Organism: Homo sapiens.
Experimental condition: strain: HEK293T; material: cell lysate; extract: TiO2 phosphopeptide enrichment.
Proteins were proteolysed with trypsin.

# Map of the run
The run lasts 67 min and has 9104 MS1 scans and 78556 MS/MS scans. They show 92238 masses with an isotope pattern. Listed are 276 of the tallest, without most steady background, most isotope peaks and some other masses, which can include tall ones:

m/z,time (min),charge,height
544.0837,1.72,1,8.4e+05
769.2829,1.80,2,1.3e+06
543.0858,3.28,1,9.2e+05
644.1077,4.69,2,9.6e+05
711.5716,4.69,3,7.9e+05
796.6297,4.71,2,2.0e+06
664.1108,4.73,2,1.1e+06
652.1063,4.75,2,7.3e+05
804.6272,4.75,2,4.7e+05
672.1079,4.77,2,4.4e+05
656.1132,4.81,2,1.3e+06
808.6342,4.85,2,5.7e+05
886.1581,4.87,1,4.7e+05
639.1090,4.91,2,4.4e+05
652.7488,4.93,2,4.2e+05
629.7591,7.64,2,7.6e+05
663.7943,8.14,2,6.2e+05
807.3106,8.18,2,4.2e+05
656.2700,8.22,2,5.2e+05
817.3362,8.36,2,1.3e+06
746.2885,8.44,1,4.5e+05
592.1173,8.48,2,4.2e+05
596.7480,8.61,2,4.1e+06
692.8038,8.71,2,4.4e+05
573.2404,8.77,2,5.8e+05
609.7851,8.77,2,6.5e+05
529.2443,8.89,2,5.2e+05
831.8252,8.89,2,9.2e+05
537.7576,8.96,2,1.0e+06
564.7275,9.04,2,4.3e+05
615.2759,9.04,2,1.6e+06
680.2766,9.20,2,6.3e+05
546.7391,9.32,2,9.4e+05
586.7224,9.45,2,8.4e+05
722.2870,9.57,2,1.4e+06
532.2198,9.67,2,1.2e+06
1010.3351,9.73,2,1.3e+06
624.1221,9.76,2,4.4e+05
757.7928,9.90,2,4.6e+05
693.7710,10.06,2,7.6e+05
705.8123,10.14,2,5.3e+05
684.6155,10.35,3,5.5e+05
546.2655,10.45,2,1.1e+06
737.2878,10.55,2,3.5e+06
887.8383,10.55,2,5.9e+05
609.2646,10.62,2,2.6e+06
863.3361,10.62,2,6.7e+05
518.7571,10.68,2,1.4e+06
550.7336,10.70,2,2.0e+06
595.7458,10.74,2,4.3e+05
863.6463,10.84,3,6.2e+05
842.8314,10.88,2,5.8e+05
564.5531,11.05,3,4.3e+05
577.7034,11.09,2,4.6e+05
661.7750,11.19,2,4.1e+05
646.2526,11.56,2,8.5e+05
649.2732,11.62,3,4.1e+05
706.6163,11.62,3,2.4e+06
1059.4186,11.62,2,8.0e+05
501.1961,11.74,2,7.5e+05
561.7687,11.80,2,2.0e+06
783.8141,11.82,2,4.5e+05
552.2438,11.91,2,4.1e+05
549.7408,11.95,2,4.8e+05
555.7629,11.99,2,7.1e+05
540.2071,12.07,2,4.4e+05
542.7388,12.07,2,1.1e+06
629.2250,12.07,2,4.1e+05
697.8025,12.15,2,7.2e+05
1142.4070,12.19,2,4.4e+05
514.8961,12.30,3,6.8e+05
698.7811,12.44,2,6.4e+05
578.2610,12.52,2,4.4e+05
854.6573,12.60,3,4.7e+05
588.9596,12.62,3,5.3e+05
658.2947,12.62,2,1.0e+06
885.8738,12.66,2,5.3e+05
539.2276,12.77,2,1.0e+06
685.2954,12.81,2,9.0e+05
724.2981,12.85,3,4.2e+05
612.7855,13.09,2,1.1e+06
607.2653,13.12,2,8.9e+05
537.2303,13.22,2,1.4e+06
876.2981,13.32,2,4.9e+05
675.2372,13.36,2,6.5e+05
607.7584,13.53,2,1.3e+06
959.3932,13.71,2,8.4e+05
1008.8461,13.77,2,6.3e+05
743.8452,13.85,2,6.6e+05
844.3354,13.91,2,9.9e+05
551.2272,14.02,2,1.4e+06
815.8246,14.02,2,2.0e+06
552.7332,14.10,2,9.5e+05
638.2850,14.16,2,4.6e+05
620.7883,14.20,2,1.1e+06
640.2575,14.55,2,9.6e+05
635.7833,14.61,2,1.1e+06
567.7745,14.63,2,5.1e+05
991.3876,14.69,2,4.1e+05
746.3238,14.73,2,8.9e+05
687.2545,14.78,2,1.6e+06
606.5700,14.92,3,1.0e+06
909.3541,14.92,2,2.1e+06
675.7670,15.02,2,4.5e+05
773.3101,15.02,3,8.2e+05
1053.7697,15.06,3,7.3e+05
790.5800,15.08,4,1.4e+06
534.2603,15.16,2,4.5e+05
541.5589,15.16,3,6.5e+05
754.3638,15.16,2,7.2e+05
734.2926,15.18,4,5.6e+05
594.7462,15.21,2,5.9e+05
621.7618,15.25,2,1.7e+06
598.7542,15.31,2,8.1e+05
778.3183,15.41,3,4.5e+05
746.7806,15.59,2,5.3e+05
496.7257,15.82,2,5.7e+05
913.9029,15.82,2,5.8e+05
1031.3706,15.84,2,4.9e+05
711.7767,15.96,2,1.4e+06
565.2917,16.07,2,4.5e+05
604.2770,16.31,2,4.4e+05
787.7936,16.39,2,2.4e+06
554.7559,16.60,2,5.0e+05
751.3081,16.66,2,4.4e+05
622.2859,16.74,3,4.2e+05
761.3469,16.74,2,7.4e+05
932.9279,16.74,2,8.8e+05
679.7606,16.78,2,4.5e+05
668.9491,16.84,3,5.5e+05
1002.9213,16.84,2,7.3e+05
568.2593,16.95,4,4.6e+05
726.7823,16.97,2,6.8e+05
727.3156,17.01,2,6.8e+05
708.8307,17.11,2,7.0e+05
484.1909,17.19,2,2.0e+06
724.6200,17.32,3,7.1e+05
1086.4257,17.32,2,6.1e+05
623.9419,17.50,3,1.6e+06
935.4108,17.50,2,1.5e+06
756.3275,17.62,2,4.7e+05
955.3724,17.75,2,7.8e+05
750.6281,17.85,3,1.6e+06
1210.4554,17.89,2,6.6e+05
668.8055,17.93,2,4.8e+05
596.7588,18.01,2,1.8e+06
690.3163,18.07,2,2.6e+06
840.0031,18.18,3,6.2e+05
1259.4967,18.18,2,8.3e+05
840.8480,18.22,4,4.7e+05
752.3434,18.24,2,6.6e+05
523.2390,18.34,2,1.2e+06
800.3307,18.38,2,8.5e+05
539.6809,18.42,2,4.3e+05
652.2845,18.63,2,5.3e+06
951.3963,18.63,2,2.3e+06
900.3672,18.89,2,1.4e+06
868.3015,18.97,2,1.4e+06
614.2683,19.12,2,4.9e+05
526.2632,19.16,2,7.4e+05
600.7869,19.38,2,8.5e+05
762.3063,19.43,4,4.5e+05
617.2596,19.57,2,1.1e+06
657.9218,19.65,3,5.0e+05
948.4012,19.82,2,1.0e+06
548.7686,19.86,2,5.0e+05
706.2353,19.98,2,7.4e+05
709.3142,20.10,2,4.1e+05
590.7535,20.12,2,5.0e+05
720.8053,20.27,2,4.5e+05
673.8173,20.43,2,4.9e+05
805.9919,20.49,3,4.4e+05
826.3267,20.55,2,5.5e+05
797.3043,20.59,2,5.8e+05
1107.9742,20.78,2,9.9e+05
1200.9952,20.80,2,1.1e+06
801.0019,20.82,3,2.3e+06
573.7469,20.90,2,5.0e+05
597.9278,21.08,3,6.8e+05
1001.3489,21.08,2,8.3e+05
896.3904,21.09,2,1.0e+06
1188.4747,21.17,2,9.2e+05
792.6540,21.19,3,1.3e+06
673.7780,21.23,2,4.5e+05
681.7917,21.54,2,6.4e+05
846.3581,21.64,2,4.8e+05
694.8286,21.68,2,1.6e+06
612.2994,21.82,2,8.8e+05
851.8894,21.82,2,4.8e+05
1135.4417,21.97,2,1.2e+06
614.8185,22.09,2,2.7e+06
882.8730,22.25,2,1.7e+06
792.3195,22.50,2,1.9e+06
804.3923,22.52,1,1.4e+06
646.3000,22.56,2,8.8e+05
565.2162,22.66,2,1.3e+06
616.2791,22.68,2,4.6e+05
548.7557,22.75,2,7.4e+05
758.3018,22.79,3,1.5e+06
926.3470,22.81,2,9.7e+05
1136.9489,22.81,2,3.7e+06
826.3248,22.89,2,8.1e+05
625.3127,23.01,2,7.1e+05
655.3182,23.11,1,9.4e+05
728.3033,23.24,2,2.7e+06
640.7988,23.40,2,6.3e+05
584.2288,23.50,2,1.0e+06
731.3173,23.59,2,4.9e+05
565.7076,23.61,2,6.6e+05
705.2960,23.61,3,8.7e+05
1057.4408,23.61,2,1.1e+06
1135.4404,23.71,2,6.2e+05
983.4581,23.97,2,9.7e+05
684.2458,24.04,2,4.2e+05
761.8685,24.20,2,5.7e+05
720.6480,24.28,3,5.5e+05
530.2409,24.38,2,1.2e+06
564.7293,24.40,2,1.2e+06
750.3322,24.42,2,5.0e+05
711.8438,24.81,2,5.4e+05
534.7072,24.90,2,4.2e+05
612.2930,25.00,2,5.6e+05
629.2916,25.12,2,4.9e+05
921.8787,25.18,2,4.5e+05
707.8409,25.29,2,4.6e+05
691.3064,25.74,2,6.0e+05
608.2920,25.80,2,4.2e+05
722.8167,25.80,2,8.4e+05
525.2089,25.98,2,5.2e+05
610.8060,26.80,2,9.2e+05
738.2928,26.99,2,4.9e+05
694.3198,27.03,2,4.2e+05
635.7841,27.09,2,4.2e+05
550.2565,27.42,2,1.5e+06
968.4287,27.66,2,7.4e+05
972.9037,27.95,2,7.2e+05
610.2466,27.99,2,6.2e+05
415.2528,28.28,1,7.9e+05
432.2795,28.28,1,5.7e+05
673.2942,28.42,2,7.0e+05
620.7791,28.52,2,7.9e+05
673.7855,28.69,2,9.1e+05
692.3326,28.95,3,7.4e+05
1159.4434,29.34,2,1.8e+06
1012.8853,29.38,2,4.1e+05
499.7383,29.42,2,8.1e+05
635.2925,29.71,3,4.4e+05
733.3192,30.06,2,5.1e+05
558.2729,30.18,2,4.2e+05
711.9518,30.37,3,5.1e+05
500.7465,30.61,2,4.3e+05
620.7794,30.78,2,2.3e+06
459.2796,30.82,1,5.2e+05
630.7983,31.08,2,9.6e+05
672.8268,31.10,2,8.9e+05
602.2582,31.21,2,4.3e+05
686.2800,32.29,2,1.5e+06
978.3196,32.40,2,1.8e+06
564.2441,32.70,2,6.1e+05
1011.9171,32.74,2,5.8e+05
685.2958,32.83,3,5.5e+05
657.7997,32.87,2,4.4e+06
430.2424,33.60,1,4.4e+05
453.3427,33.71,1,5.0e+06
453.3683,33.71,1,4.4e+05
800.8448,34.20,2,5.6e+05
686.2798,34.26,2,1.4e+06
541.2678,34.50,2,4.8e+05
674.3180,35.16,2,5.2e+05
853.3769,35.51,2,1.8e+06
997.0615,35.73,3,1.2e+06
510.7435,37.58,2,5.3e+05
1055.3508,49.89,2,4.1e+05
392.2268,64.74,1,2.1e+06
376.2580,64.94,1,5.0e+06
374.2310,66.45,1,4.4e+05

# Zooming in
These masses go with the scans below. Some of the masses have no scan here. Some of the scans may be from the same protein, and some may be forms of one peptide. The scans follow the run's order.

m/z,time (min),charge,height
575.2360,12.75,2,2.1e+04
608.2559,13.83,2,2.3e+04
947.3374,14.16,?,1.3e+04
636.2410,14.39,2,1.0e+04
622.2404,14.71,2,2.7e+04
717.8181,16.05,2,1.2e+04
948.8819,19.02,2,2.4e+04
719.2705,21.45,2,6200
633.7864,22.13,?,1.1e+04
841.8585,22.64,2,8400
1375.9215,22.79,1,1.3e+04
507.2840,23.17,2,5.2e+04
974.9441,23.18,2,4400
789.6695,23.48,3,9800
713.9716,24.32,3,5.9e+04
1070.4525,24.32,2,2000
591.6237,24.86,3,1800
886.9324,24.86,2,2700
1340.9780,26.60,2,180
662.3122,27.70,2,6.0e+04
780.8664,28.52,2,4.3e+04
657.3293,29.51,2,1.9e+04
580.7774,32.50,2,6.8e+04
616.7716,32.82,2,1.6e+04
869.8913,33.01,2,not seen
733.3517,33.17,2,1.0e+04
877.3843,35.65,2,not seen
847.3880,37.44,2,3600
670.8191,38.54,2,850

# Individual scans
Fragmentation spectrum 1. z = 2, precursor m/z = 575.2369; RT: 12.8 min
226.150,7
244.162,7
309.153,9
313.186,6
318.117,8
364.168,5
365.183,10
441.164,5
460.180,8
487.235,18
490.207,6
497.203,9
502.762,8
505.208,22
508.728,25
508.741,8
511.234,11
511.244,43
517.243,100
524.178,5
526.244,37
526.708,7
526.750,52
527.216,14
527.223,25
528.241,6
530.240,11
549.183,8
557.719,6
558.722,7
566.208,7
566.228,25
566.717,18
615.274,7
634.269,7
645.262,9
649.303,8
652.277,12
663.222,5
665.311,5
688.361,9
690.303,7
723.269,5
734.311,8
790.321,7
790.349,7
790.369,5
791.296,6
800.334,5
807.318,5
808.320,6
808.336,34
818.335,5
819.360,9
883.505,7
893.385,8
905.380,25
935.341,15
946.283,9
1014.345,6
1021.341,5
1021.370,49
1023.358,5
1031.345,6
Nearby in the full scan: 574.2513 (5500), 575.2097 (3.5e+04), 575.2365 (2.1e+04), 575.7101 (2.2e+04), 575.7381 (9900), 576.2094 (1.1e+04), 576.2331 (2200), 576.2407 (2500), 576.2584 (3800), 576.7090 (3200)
Ranking:
1) KSEC(cam)FSS(ph)PK (prob. 0.75)
2) KSEC(cam)FS(ph)SPK (prob. 0.25)
Protein: ORC ubiquitin ligase 1 (OBI1, Q5W0B1)
Identified fragments for the first candidate: 1021.370 is y8, 526.244 is parent-H3PO4++, 808.336 is b7-H3PO4, 566.228 is parent-H2O++, 905.380 is b8-H3PO4, 505.208 is b4, 566.717 is parent-NH3++, 652.277 is b5, 645.262 is y5, 244.162 is y2, 634.269 is b5-H2O, 313.186 is y3-H3PO4, 524.178 is int. SEC(cam)F

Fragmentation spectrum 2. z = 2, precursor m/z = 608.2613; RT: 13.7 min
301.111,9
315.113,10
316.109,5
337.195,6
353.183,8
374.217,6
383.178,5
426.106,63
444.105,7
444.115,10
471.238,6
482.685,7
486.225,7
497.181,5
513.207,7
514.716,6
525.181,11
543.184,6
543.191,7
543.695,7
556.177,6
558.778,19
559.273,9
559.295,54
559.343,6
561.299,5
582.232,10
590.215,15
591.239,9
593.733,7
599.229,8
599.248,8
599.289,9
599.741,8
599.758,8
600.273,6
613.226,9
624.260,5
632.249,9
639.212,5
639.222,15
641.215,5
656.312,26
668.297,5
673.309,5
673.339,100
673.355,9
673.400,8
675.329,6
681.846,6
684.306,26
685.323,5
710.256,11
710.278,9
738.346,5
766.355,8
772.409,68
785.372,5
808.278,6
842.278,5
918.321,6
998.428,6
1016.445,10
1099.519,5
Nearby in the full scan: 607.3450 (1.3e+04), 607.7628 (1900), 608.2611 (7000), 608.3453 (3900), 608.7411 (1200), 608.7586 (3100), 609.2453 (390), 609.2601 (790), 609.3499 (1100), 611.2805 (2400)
Ranking:
1) EAY(ph)VNANQAR (prob. 0.90)
Protein: Mini-chromosome maintenance complex-binding protein (MCMBP, Q9BTE3)
Identified fragments: 673.339 is y6, 772.409 is y7, 426.106 is b3-H2O, 559.295 is y5, 656.312 is y6-NH3, 639.222 is b5-H2O, 525.181 is b4-H2O, 710.256 is b6-H2O, 444.115 is b3, 559.273 is parent-H3PO4++, 599.741 is parent-NH3++, 599.248 is parent-H2O++, 471.238 is y4-NH3, 543.184 is b4, 998.428 is y8-NH3, 374.217 is y3

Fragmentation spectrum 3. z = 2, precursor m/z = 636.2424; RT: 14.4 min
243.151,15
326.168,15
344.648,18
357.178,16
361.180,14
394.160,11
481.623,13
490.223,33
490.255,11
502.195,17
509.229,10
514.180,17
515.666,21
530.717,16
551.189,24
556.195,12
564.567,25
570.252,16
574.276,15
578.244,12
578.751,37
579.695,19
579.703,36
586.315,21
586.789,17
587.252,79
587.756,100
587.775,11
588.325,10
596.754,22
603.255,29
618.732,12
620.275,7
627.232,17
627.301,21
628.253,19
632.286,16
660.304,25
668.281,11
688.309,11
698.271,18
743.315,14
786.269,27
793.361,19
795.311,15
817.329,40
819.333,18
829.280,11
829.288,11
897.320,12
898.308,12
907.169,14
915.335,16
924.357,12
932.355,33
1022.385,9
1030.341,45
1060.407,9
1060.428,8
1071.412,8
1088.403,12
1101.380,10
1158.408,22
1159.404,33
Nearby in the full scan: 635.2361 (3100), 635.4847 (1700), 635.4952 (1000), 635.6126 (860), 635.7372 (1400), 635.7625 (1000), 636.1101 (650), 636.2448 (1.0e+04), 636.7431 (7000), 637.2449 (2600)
Ranking:
1) LGADES(ph)EEEGR (prob. 0.99)
Protein: Nardilysin (NRDC, O43847)
Identified fragments: 587.756 is parent-H3PO4++ isotope, 587.252 is parent-H3PO4++, 1030.341 is y8, 817.329 is y7-H3PO4, 579.703 is y10++, 932.355 is y8-H3PO4, 490.223 is y4, 786.269 is y6, 551.189 is y9++, 1158.408 is y10, 515.666 is y8++, 344.648 is y6-H3PO4++, 627.232 is parent-H2O++, 502.195 is y9-H3PO4++, 357.178 is b4, 530.717 is y10-H3PO4++, 361.180 is y3, 1101.380 is y9, 1060.428 is y10-H3PO4

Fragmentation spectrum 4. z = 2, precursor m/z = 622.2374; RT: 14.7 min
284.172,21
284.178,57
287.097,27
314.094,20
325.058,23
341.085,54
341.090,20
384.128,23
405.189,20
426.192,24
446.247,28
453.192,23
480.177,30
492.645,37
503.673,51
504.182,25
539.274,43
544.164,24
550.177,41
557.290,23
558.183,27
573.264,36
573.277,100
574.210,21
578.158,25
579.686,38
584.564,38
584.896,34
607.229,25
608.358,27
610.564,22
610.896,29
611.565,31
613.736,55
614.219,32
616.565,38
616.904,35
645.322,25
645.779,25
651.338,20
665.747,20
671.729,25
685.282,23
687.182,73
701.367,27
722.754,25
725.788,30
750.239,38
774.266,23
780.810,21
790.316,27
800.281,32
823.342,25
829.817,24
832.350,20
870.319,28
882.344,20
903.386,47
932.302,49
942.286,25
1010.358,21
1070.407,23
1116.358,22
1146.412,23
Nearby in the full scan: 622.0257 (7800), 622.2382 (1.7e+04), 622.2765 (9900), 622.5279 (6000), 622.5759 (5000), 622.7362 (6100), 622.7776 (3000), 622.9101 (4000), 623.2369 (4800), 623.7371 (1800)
Ranking:
1) PY(ph)AC(cam)DIC(cam)HK (prob. 0.99)
Protein: Zinc finger and BTB domain-containing protein 21 (ZBTB21, Q9ULJ3)
Identified fragments: 687.182 is b5, 903.386 is y7, 539.274 is y4-H2O, 800.281 is b6, 942.286 is b7-H2O, 426.192 is y3-H2O, 384.128 is a3, 1146.412 is y8, 557.290 is y4, 284.172 is y2, 341.090 is b2, 832.350 is y6

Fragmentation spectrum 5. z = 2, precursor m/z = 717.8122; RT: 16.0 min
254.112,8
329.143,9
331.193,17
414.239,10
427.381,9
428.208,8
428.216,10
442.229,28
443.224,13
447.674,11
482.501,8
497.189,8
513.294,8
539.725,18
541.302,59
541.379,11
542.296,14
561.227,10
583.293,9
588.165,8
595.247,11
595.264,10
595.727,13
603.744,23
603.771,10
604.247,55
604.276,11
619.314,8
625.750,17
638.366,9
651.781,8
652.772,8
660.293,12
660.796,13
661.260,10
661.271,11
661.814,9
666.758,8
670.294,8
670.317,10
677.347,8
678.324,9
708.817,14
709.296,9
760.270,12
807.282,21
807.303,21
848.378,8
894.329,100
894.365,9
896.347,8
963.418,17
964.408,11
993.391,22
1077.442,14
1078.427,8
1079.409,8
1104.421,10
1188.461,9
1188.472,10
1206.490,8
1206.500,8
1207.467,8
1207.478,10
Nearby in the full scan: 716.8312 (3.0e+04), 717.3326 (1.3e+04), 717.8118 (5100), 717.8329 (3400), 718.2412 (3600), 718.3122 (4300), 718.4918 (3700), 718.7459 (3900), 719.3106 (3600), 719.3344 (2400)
Ranking:
1) LAEQVSSY(ph)NESK (prob. 0.90)
Protein: GPALPP motifs-containing protein 1 (GPALPP1, Q8IXQ4)
Identified fragments: 894.329 is y7, 541.302 is b5, 442.229 is b4, 993.391 is y8, 807.282 is y6, 625.750 is y10++, 708.817 is parent-H2O++, 447.674 is y7++, 661.271 is y11++, 1104.421 is y9-NH3, 428.216 is int. AEQV, 561.227 is y9++, 329.143 is int. AEQ, 709.296 is parent-NH3++

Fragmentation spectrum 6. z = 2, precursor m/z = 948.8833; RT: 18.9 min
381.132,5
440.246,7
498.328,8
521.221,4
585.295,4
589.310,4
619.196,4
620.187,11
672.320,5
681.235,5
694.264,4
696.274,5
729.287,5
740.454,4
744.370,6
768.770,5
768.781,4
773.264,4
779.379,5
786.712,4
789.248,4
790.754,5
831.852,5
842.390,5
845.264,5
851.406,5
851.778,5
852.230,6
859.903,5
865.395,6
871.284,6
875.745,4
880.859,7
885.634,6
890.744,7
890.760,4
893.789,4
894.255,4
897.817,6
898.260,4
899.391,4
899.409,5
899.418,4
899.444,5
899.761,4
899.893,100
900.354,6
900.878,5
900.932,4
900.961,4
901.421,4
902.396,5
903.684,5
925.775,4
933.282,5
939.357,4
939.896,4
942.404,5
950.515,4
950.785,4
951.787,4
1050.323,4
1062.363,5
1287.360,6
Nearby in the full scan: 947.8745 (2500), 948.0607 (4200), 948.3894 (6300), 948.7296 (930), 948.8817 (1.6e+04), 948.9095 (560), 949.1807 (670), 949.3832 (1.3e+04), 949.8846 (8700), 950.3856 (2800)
Ranking:
1) ELVSSSSSGSDSDS(ph)EVDK via the M+2 peak (prob. 0.15)
2) ELVSSSSSGSDS(ph)DSEVDK via the M+2 peak (prob. 0.15)
3) ELVSSSSSGS(ph)DSDSEVDK via the M+2 peak (prob. 0.10)
4) ELVSSSSS(ph)GSDSDSEVDK via the M+2 peak (prob. 0.05)
Protein: Activated RNA polymerase II transcriptional coactivator p15 (SUB1, P53999), if the peptide is right
Identified fragments for the first candidate: 768.770 is y15-NH3++, 672.320 is b7-H2O, 681.235 is y13-H2O++, 585.295 is b6-H2O, 939.357 is parent-NH3++

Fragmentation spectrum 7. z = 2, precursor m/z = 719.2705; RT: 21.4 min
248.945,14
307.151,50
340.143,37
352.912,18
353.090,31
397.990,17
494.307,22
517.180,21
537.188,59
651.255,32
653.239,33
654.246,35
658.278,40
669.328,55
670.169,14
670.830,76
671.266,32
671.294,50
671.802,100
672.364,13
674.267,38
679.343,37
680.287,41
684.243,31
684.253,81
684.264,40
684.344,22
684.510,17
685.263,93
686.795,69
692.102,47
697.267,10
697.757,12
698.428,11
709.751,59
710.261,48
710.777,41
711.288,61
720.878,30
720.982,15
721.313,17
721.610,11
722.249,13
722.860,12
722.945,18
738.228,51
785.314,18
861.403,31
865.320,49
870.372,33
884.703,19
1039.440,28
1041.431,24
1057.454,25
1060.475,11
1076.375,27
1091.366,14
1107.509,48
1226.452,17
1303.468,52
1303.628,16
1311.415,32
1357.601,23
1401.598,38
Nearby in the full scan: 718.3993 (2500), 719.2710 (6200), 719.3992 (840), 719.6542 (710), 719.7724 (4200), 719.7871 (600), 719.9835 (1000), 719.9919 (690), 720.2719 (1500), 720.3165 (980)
Ranking:
1) HY(ph)GVFTC(cam)EGC(cam)K (prob. 0.90)
Protein: Nuclear receptor subfamily 2 group F member 6 (NR2F6, P10588)
Identified fragments: 684.253 is b5, 537.188 is b4, 710.261 is parent-H2O++, 653.239 is y5, 1039.440 is y9-H2O, 1057.454 is y9, 785.314 is b6

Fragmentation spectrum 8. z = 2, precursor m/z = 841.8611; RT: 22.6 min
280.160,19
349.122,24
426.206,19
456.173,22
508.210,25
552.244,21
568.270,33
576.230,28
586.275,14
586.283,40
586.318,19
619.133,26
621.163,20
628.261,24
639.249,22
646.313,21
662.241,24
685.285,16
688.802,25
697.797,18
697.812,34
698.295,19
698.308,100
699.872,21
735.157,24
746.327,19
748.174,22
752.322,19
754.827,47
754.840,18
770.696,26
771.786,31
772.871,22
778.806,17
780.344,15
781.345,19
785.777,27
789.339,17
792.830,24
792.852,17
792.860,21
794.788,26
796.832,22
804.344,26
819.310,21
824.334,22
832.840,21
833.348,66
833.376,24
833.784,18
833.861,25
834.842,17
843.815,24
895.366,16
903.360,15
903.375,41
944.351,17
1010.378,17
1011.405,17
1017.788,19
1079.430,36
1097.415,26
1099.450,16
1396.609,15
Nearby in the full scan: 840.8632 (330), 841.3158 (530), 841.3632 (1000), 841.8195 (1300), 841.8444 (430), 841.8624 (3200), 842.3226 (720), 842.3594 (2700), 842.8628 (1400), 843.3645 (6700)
Ranking:
1) SSNPSISDDSY(ph)FRK (prob. 0.90)
Protein: SURP and G-patch domain-containing protein 2 (SUGP2, Q8IX01)
Identified fragments: 833.348 is parent-NH3++, 754.827 is y12++, 903.375 is b9, 586.283 is b6, 1079.430 is y8-H2O, 568.270 is b6-H2O, 1097.415 is y8, 688.802 is y11-H2O++, 456.173 is b5-NH3, 792.860 is parent-H3PO4++, 832.840 is parent-H2O++, 698.295 is y11++ isotope, 697.797 is y11++, 1010.378 is y7, 789.339 is y13-H2O++, 895.366 is y6, 780.344 is y5

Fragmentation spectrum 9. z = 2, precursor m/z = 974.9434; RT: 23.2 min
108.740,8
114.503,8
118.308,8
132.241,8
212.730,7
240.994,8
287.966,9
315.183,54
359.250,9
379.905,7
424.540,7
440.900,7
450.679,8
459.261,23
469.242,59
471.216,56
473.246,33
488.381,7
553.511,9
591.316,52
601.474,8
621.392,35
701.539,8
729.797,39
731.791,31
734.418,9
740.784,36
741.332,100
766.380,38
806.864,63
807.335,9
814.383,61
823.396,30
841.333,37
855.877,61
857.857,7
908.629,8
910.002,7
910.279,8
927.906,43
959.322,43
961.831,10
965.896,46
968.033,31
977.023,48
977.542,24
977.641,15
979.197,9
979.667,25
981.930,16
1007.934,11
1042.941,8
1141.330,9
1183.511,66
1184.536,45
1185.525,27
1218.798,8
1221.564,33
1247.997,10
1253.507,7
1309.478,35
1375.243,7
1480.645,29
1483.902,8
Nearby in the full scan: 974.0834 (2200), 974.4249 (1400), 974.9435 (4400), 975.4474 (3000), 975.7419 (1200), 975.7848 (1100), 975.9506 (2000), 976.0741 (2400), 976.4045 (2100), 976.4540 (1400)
Ranking:
1) APAQTPAEPTPGY(ph)EVGQR (prob. 0.60)
Protein: Tuberin (TSC2, P49815), if the peptide is right
Identified fragments: 1183.511 is y10, 469.242 is b5, 766.380 is b8, 1480.645 is y13, 459.261 is y4

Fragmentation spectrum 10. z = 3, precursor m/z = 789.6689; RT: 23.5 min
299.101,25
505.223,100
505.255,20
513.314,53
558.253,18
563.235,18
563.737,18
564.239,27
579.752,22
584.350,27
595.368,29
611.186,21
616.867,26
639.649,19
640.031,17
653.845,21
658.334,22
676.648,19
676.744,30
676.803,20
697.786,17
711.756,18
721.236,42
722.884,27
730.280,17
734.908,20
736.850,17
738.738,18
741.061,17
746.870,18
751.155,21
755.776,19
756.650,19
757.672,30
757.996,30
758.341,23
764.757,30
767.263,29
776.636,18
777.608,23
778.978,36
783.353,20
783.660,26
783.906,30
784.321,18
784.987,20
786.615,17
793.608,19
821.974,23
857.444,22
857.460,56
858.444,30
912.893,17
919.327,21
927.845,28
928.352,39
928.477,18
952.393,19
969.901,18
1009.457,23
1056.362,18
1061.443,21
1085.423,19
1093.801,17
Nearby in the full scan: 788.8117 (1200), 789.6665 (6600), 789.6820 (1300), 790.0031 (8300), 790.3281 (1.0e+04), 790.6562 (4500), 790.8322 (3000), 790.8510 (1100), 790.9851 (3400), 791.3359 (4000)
Ranking:
1) S(ph)VSESHTSC(cam)PAESASDAAPLQR (prob. 0.50)
2) SVSESHTS(ph)C(cam)PAESASDAAPLQR (prob. 0.15)
3) SVS(ph)ESHTSC(cam)PAESASDAAPLQR (prob. 0.10)
4) SVSES(ph)HTSC(cam)PAESASDAAPLQR (prob. 0.10)
Protein: TBC1 domain family member 22A (TBC1D22A, Q8WUA7)
Identified fragments for the first candidate: 513.314 is y4, 928.352 is b18++ isotope, 676.744 is b12++, 927.845 is b18++, 584.350 is y5, 783.660 is parent-H2O+++, 857.444 is y8, 755.776 is b14++, 563.737 is b11-H3PO4++ isotope, 563.235 is b11-H3PO4++, 928.477 is y9, 736.850 is y14++

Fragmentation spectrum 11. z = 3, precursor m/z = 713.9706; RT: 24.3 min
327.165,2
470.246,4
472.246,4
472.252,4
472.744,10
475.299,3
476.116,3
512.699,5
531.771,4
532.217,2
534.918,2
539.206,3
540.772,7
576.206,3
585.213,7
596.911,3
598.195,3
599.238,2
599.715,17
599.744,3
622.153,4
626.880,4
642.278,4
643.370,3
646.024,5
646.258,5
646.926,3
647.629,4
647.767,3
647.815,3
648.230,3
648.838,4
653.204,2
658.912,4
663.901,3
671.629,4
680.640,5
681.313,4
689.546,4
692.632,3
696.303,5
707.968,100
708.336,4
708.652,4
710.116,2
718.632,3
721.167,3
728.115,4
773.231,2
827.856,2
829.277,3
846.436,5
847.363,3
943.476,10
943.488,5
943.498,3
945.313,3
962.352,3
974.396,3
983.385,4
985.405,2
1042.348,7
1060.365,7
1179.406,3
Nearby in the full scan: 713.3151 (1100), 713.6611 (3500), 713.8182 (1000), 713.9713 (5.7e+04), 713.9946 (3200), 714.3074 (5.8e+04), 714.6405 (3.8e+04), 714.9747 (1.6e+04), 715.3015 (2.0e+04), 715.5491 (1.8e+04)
Ranking:
1) ESRDY(ph)DVDHPGEADSVLR (prob. 0.85)
Protein: SURP and G-patch domain-containing protein 2 (SUGP2, Q8IX01)
Identified fragments: 707.968 is parent-H2O+++, 540.772 is y10++, 1042.348 is b8-H2O, 1060.365 is b8, 943.488 is y9, 846.436 is y8, 531.771 is y10-H2O++, 472.246 is y9++, 983.385 is b17++, 681.313 is parent-H3PO4+++, 1179.406 is b9-H2O, 647.815 is y12++, 974.396 is b17-H2O++

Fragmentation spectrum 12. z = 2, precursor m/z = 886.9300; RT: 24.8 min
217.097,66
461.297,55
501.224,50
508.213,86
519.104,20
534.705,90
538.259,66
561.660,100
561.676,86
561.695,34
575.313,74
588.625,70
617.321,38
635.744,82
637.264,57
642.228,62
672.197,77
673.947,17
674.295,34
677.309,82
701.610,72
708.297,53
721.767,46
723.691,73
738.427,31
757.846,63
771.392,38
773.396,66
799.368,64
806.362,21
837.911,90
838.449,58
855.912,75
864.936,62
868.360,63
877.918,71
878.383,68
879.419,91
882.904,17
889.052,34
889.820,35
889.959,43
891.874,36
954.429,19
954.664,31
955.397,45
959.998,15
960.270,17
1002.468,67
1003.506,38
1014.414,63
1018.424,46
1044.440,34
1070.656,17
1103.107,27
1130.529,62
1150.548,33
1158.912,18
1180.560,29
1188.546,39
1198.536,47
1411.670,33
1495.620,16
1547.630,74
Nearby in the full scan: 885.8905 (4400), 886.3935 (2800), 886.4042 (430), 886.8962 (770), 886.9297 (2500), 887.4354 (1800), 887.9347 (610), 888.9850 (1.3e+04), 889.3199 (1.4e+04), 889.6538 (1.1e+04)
Ranking:
1) KVDGSVNAY(ph)AINVSQK (prob. 0.90)
Protein: U4/U6.U5 small nuclear ribonucleoprotein 27 kDa protein (SNRNP27, Q8WVK2)
Identified fragments: 575.313 is y5, 877.918 is parent-H2O++, 1002.468 is y8, 1014.414 is b9, 1198.536 is b11, 771.392 is b8, 1411.670 is b13, 1180.560 is b11-H2O

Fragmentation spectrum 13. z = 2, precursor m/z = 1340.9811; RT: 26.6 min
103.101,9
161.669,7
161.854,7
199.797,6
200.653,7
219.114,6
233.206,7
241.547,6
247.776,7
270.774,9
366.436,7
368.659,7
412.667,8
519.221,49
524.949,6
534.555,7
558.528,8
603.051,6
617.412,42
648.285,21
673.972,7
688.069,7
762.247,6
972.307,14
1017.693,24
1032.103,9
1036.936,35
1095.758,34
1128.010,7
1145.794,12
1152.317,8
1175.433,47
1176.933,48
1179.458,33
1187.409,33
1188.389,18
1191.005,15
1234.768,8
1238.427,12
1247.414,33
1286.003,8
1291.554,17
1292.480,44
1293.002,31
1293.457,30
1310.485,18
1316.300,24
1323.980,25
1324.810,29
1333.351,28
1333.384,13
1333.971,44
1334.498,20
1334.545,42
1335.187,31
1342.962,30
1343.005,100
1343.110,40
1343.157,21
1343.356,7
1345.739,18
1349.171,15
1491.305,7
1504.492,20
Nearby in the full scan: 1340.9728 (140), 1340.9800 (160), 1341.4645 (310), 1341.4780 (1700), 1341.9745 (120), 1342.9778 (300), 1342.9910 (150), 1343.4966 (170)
Ranking:
1) DHFYSDDDAIEADS(ph)EGDAEPC(cam)DK (prob. 0.50)
2) DHFY(ph)SDDDAIEADSEGDAEPC(cam)DK (prob. 0.05)
Protein: RRP15-like protein (RRP15, Q9Y3B9), if the peptide is right
Identified fragments for the first candidate: 519.221 is y4, 1179.458 is b10, 1187.409 is y10

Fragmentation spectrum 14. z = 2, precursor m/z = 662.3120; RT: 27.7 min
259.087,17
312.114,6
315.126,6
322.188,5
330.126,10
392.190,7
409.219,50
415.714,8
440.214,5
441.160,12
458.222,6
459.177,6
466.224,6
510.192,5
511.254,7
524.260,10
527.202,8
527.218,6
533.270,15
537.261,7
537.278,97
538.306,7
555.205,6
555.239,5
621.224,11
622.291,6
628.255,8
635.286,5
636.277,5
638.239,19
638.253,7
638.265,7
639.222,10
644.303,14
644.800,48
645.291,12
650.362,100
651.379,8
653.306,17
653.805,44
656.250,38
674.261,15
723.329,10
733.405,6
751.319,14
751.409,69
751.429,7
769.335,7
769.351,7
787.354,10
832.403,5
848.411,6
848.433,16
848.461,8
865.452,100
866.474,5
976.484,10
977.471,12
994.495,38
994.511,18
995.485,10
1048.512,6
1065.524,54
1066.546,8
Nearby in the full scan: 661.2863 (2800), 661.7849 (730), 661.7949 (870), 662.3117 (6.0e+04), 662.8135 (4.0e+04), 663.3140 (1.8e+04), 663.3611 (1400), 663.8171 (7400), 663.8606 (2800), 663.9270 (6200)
Ranking:
1) EEAENTLQSFR (prob. 0.99)
Protein: Vimentin (VIM, P08670)
Identified fragments: 865.452 is y7, 650.362 is y5, 537.278 is y4, 751.409 is y6, 1065.524 is y9, 409.219 is y3, 653.805 is parent-NH3++, 994.495 is y8, 656.250 is b6-H2O, 653.306 is parent-H2O++, 848.433 is y7-NH3, 533.270 is y9++, 674.261 is b6, 441.160 is b4-H2O, 977.471 is y8-NH3, 330.126 is b3, 976.484 is y8-H2O, 524.260 is y9-H2O++, 787.354 is b7, 392.190 is y3-NH3, 769.335 is b7-H2O, 1048.512 is y9-NH3, 458.222 is int. ENTL, 555.205 is b5-H2O, 733.405 is y6-H2O, 322.188 is y2

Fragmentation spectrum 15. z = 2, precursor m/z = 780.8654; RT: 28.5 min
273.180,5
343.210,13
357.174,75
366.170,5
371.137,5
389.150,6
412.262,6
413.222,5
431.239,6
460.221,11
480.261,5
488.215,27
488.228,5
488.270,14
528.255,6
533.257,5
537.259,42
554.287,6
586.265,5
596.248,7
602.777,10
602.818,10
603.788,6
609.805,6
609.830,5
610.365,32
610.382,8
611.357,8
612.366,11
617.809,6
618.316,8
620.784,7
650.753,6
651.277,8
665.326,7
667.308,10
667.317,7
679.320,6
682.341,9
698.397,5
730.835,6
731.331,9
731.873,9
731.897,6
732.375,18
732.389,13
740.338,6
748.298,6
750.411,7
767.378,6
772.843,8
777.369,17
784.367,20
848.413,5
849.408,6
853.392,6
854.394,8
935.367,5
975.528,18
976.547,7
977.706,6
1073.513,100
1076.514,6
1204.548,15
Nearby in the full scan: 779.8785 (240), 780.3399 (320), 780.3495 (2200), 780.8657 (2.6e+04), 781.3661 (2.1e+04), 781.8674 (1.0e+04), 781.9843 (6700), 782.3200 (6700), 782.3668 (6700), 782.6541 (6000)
Ranking:
1) VEQMPQAS(ph)PGLAPR (prob. 0.99)
Protein: MICAL-like protein 1 (MICALL1, Q8N3F8)
Identified fragments: 1073.513 is y10, 357.174 is b3, 537.259 is y10++, 610.365 is y6, 488.215 is b4, 784.367 is b7, 975.528 is y10-H3PO4, 777.369 is y7, 1204.548 is y11, 488.270 is y10-H3PO4++, 343.210 is y3, 460.221 is a4, 602.777 is y11++, 731.873 is parent-H3PO4++, 731.331 is y13++, 682.341 is y13-H3PO4++, 750.411 is y8-H3PO4, 853.392 is b8-H3PO4, 528.255 is y10-H2O++, 389.150 is int. EQM, 371.137 is int. EQM-H2O, 848.413 is y8

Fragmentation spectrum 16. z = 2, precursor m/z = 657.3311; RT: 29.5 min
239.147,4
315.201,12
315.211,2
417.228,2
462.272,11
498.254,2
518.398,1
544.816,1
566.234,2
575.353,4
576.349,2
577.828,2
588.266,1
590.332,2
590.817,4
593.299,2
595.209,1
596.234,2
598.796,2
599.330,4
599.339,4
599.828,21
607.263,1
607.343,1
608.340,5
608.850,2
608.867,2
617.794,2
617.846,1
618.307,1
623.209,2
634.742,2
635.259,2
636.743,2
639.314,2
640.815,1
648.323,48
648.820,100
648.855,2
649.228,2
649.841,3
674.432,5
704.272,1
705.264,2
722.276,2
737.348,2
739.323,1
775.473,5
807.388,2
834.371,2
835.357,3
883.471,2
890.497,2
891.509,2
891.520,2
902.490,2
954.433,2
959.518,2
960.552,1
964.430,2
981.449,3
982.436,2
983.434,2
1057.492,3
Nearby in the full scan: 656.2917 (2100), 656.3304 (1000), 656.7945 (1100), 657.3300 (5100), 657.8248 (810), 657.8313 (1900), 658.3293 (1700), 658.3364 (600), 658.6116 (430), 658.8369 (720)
Ranking:
1) QKS(ph)DTVLFPAK (prob. 0.99)
Protein: Protein DBF4 homolog A (DBF4, Q9UBU7)
Identified fragments: 648.820 is parent-NH3++, 648.323 is parent-H2O++, 315.201 is y3, 462.272 is y4, 775.473 is y7, 674.432 is y6, 608.340 is parent-H3PO4++, 239.147 is b2-H2O, 575.353 is y5, 835.357 is b7-NH3, 981.449 is b8-H2O, 1057.492 is y9, 593.299 is y10++, 959.518 is y9-H3PO4, 623.209 is b5-NH3, 834.371 is b7-H2O, 890.497 is y8, 982.436 is b8-NH3, 983.434 is b8-NH3 isotope, 722.276 is b6-NH3

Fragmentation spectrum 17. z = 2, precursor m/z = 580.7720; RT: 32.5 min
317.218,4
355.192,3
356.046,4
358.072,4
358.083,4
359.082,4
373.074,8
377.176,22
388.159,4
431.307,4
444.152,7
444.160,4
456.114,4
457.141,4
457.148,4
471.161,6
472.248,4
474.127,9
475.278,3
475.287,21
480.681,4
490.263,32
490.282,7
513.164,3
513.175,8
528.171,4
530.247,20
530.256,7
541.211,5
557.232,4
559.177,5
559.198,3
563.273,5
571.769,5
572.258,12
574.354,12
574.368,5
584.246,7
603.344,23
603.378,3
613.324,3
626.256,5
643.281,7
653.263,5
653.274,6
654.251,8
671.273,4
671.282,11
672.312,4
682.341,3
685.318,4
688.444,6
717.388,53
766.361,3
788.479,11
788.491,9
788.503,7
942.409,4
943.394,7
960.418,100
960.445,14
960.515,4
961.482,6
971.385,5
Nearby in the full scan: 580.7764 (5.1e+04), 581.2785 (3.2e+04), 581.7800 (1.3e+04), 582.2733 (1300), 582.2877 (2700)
Ranking:
1) TVY(ph)NLLSDR (prob. 0.99)
Protein: E3 ubiquitin-protein ligase RAD18 (RAD18, Q9NS91)
Identified fragments: 960.418 is y7, 717.388 is y6, 490.263 is y4, 603.344 is y5, 377.176 is y3, 530.247 is y8++, 572.258 is parent-NH3++, 671.282 is b5, 654.251 is b5-NH3, 444.152 is b3, 584.246 is int. Y(ph)NLL, 943.394 is y7-NH3, 643.281 is a5, 471.161 is int. Y(ph)NL, 653.274 is b5-H2O, 571.769 is parent-H2O++, 942.409 is y7-H2O, 472.248 is y4-H2O, 457.148 is int. VY(ph)N, 766.361 is b6-H2O

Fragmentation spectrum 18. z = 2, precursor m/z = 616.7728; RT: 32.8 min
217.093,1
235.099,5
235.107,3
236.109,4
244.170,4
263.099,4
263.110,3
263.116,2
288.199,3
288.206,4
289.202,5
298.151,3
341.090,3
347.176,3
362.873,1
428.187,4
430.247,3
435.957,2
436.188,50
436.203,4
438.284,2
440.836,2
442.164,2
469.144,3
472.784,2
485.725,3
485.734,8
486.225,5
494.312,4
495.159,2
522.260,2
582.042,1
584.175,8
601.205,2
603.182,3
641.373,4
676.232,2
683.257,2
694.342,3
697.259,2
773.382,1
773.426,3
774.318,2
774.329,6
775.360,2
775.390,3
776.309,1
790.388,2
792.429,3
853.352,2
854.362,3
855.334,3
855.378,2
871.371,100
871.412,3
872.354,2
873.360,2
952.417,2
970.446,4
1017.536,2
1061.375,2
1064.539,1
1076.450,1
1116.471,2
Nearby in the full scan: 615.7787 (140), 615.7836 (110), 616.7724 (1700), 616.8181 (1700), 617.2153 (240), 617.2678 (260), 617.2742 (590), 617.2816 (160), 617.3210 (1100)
Ranking:
1) DFVPY(ph)QDIR (prob. 0.99)
Protein: Peptidyl-prolyl cis-trans isomerase-like 4 (PPIL4, Q8WUA2)
Identified fragments: 871.371 is y6, 436.188 is y6++, 584.175 is int. PY(ph)QD, 263.099 is b2, 288.206 is y2, 970.446 is y7, 341.090 is int. PY(ph), 485.725 is y7++, 235.107 is a2, 774.318 is y5, 697.259 is int. PY(ph)QDI, 952.417 is y7-H2O, 853.352 is y6-H2O

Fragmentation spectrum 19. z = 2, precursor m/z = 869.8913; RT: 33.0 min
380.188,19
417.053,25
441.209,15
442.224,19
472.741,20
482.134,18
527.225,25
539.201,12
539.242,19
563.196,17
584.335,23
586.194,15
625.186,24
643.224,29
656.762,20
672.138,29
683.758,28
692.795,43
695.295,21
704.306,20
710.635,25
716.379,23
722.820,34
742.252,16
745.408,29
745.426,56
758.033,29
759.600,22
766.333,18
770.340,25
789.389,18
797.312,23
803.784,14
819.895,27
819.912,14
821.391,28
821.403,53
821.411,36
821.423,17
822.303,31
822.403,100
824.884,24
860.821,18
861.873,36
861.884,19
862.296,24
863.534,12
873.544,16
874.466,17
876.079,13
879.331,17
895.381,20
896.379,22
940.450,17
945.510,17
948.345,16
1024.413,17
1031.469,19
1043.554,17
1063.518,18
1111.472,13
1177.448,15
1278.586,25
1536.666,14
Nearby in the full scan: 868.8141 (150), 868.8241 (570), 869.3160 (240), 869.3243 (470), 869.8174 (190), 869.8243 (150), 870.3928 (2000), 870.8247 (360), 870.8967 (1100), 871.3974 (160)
Ranking:
1) AEAEGS(ph)PAAEPSPFLGK via the M+1 peak (prob. 0.85)
Protein: Zinc finger protein castor homolog 1 (CASZ1, Q86V15)
Identified fragments: 745.426 is y7, 625.186 is b6, 896.379 is b10-H3PO4 isotope, 695.295 is b8-H3PO4, 895.381 is b10-H3PO4, 766.333 is b9-H3PO4, 945.510 is y9, 874.466 is y8, 1177.448 is b12

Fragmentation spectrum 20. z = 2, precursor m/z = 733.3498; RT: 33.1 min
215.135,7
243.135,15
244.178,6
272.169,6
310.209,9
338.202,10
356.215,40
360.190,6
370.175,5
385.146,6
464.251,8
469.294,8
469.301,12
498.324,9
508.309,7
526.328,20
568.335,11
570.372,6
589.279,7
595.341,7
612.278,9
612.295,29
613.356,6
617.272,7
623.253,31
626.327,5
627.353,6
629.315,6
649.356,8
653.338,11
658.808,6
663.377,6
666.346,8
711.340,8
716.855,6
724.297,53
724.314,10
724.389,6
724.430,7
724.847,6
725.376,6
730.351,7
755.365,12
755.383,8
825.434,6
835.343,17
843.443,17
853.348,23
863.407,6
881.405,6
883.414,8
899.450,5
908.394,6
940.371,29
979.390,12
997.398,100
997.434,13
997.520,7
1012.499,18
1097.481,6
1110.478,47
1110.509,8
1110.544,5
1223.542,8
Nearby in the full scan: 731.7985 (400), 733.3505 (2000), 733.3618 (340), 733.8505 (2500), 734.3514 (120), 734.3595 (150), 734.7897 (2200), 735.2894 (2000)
Ranking:
1) ELILGSETPSS(ph)PR (prob. 0.75)
2) ELILGSETPS(ph)SPR (prob. 0.25)
Protein: Adrenocortical dysplasia protein homolog (ACD, Q96AP0)
Identified fragments for the first candidate: 997.398 is y9, 724.297 is y6, 1110.478 is y10, 356.215 is b3, 623.253 is y5, 940.371 is y8, 612.295 is y11++, 853.348 is y7, 526.328 is b5, 1012.499 is y10-H3PO4, 835.343 is y7-H2O, 843.443 is b8, 243.135 is b2, 755.365 is y7-H3PO4, 979.390 is y9-H2O, 469.301 is b4, 338.202 is b3-H2O, 498.324 is a5, 508.309 is b5-H2O, 595.341 is b6-H2O, 215.135 is a2, 724.847 is parent-NH3++, 613.356 is b6, 272.169 is y2, 724.389 is b7-H2O, 825.434 is b8-H2O, 626.327 is y6-H3PO4

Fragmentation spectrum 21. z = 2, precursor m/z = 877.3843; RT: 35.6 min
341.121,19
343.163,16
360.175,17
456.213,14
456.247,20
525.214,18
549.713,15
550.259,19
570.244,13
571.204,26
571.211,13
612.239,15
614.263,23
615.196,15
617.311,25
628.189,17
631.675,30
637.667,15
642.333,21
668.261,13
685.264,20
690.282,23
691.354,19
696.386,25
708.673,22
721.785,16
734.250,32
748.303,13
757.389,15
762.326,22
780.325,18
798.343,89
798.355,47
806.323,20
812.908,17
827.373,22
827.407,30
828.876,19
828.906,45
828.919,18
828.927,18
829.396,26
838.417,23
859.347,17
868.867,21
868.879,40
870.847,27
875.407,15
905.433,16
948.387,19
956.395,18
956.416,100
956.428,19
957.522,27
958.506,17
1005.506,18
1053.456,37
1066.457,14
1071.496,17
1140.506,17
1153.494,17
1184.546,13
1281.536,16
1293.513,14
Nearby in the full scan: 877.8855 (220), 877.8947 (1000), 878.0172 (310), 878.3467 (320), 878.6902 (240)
Ranking:
1) VY(ph)LDNLPSASM(ox)YER (prob. 0.90)
Protein: Peptidylprolyl isomerase domain and WD repeat-containing protein 1 (PPWD1, Q96BP3)
Identified fragments: 956.416 is y8, 798.343 is b6, 1053.456 is b9, 614.263 is y4, 868.867 is parent-NH3++, 685.264 is b5, 456.247 is int. LDNL, 550.259 is y4-CH4SO, 1005.506 is y9-CH4SO, 780.325 is b6-H2O, 859.347 is y7, 1140.506 is b10, 343.163 is int. LDN, 1281.536 is y11-NH3, 571.211 is b4

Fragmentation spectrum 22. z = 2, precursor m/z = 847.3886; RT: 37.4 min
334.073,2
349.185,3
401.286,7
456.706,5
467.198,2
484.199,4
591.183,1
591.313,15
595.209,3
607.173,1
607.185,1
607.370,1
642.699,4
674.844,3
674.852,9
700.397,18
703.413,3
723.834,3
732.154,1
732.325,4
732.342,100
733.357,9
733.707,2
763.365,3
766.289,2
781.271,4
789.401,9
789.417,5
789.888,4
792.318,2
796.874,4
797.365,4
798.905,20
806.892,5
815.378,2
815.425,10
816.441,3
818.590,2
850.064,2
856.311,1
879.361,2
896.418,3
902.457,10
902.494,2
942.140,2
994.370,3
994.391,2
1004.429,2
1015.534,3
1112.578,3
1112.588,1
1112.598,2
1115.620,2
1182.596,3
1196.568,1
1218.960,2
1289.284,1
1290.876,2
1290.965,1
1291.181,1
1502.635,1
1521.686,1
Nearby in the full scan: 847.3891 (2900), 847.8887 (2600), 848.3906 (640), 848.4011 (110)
Ranking:
1) TEPSS(ph)PLSDPSDIIR (prob. 0.90)
2) TEPS(ph)SPLSDPSDIIR (prob. 0.10)
Protein: Zinc finger and BTB domain-containing protein 21 (ZBTB21, Q9ULJ3)
Identified fragments for the first candidate: 732.342 is y13++, 700.397 is y6, 591.313 is y11-H3PO4++, 815.425 is y7, 902.457 is y8, 401.286 is y3, 484.199 is b5-H3PO4, 796.874 is y14++, 723.834 is y13-NH3++, 1015.534 is y9, 994.370 is b9, 879.361 is b8, 1112.598 is y10, 792.318 is b7

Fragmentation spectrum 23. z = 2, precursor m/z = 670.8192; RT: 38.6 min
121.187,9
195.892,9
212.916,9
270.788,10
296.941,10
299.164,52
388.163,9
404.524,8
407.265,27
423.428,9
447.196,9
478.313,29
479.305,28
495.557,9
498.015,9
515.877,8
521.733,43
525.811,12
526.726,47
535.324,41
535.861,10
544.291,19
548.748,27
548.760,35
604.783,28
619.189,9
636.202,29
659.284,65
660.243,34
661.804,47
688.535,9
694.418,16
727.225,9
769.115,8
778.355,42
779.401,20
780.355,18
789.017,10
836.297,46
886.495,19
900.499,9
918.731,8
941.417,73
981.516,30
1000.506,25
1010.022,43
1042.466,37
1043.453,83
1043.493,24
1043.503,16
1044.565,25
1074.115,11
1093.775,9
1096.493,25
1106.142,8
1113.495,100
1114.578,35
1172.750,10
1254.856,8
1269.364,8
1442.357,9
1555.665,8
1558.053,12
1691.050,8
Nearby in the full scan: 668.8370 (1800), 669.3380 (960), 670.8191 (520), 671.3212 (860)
Ranking:
1) NIATYY(ph)GAFIK (prob. 0.95)
Protein: TRAF2 and NCK-interacting protein kinase (TNIK, Q9UKE5) (or a close relative)
Identified fragments: 1113.495 is y9, 941.417 is y7, 661.804 is parent-H2O++, 521.733 is y8++, 778.355 is y6, 535.324 is y5, 1042.466 is y8, 604.783 is y10-H2O++, 548.748 is y9-NH3++, 407.265 is y3

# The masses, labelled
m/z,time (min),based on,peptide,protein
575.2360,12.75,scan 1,KSEC(cam)FSS(ph)PK (site uncertain),OBI1
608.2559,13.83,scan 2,EAY(ph)VNANQAR,MCMBP
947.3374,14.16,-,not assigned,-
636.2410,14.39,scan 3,LGADES(ph)EEEGR,NRDC
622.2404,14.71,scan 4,PY(ph)AC(cam)DIC(cam)HK,ZBTB21
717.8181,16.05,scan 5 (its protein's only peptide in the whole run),LAEQVSSY(ph)NESK,GPALPP1 (rests on one peptide)
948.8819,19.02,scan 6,ELVSSSSSGSDSDS(ph)EVDK via the M+2 peak (only a guess),"SUB1, if the peptide is right"
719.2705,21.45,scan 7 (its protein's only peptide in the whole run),HY(ph)GVFTC(cam)EGC(cam)K,NR2F6 (rests on one peptide)
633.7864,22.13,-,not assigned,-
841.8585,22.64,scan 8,SSNPSISDDSY(ph)FRK,SUGP2
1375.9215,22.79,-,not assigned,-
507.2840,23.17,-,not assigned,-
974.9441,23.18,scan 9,APAQTPAEPTPGY(ph)EVGQR (uncertain),"TSC2, if the peptide is right"
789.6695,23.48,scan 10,S(ph)VSESHTSC(cam)PAESASDAAPLQR (site uncertain),TBC1D22A
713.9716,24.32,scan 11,ESRDY(ph)DVDHPGEADSVLR,SUGP2
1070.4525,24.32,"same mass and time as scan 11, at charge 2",ESRDY(ph)DVDHPGEADSVLR,SUGP2
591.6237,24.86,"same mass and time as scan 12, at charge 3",KVDGSVNAY(ph)AINVSQK,SNRNP27
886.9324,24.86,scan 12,KVDGSVNAY(ph)AINVSQK,SNRNP27
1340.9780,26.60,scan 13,DHFYSDDDAIEADS(ph)EGDAEPC(cam)DK (uncertain),"RRP15, if the peptide is right"
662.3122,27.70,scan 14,EEAENTLQSFR,VIM
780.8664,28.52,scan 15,VEQMPQAS(ph)PGLAPR,MICALL1
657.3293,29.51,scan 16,QKS(ph)DTVLFPAK,DBF4
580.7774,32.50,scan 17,TVY(ph)NLLSDR,RAD18
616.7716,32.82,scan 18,DFVPY(ph)QDIR,PPIL4
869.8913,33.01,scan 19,AEAEGS(ph)PAAEPSPFLGK via the M+1 peak,CASZ1
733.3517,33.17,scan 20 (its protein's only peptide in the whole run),ELILGSETPSS(ph)PR (site uncertain),ACD (rests on one peptide)
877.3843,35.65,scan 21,VY(ph)LDNLPSASM(ox)YER,PPWD1
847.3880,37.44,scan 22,TEPSS(ph)PLSDPSDIIR (site uncertain),ZBTB21
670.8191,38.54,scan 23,NIATYY(ph)GAFIK,TNIK (or a close relative)

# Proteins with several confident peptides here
- Scans 4 and 22: 2 peptides of Zinc finger and BTB domain-containing protein 21 (ZBTB21, Q9ULJ3). These scans cover residues 431-445 and 574-582 of its 1066 residues.
- Scans 8 and 11: 2 peptides of SURP and G-patch domain-containing protein 2 (SUGP2, Q8IX01). These scans cover residues 92-105 and 187-204 of its 1082 residues.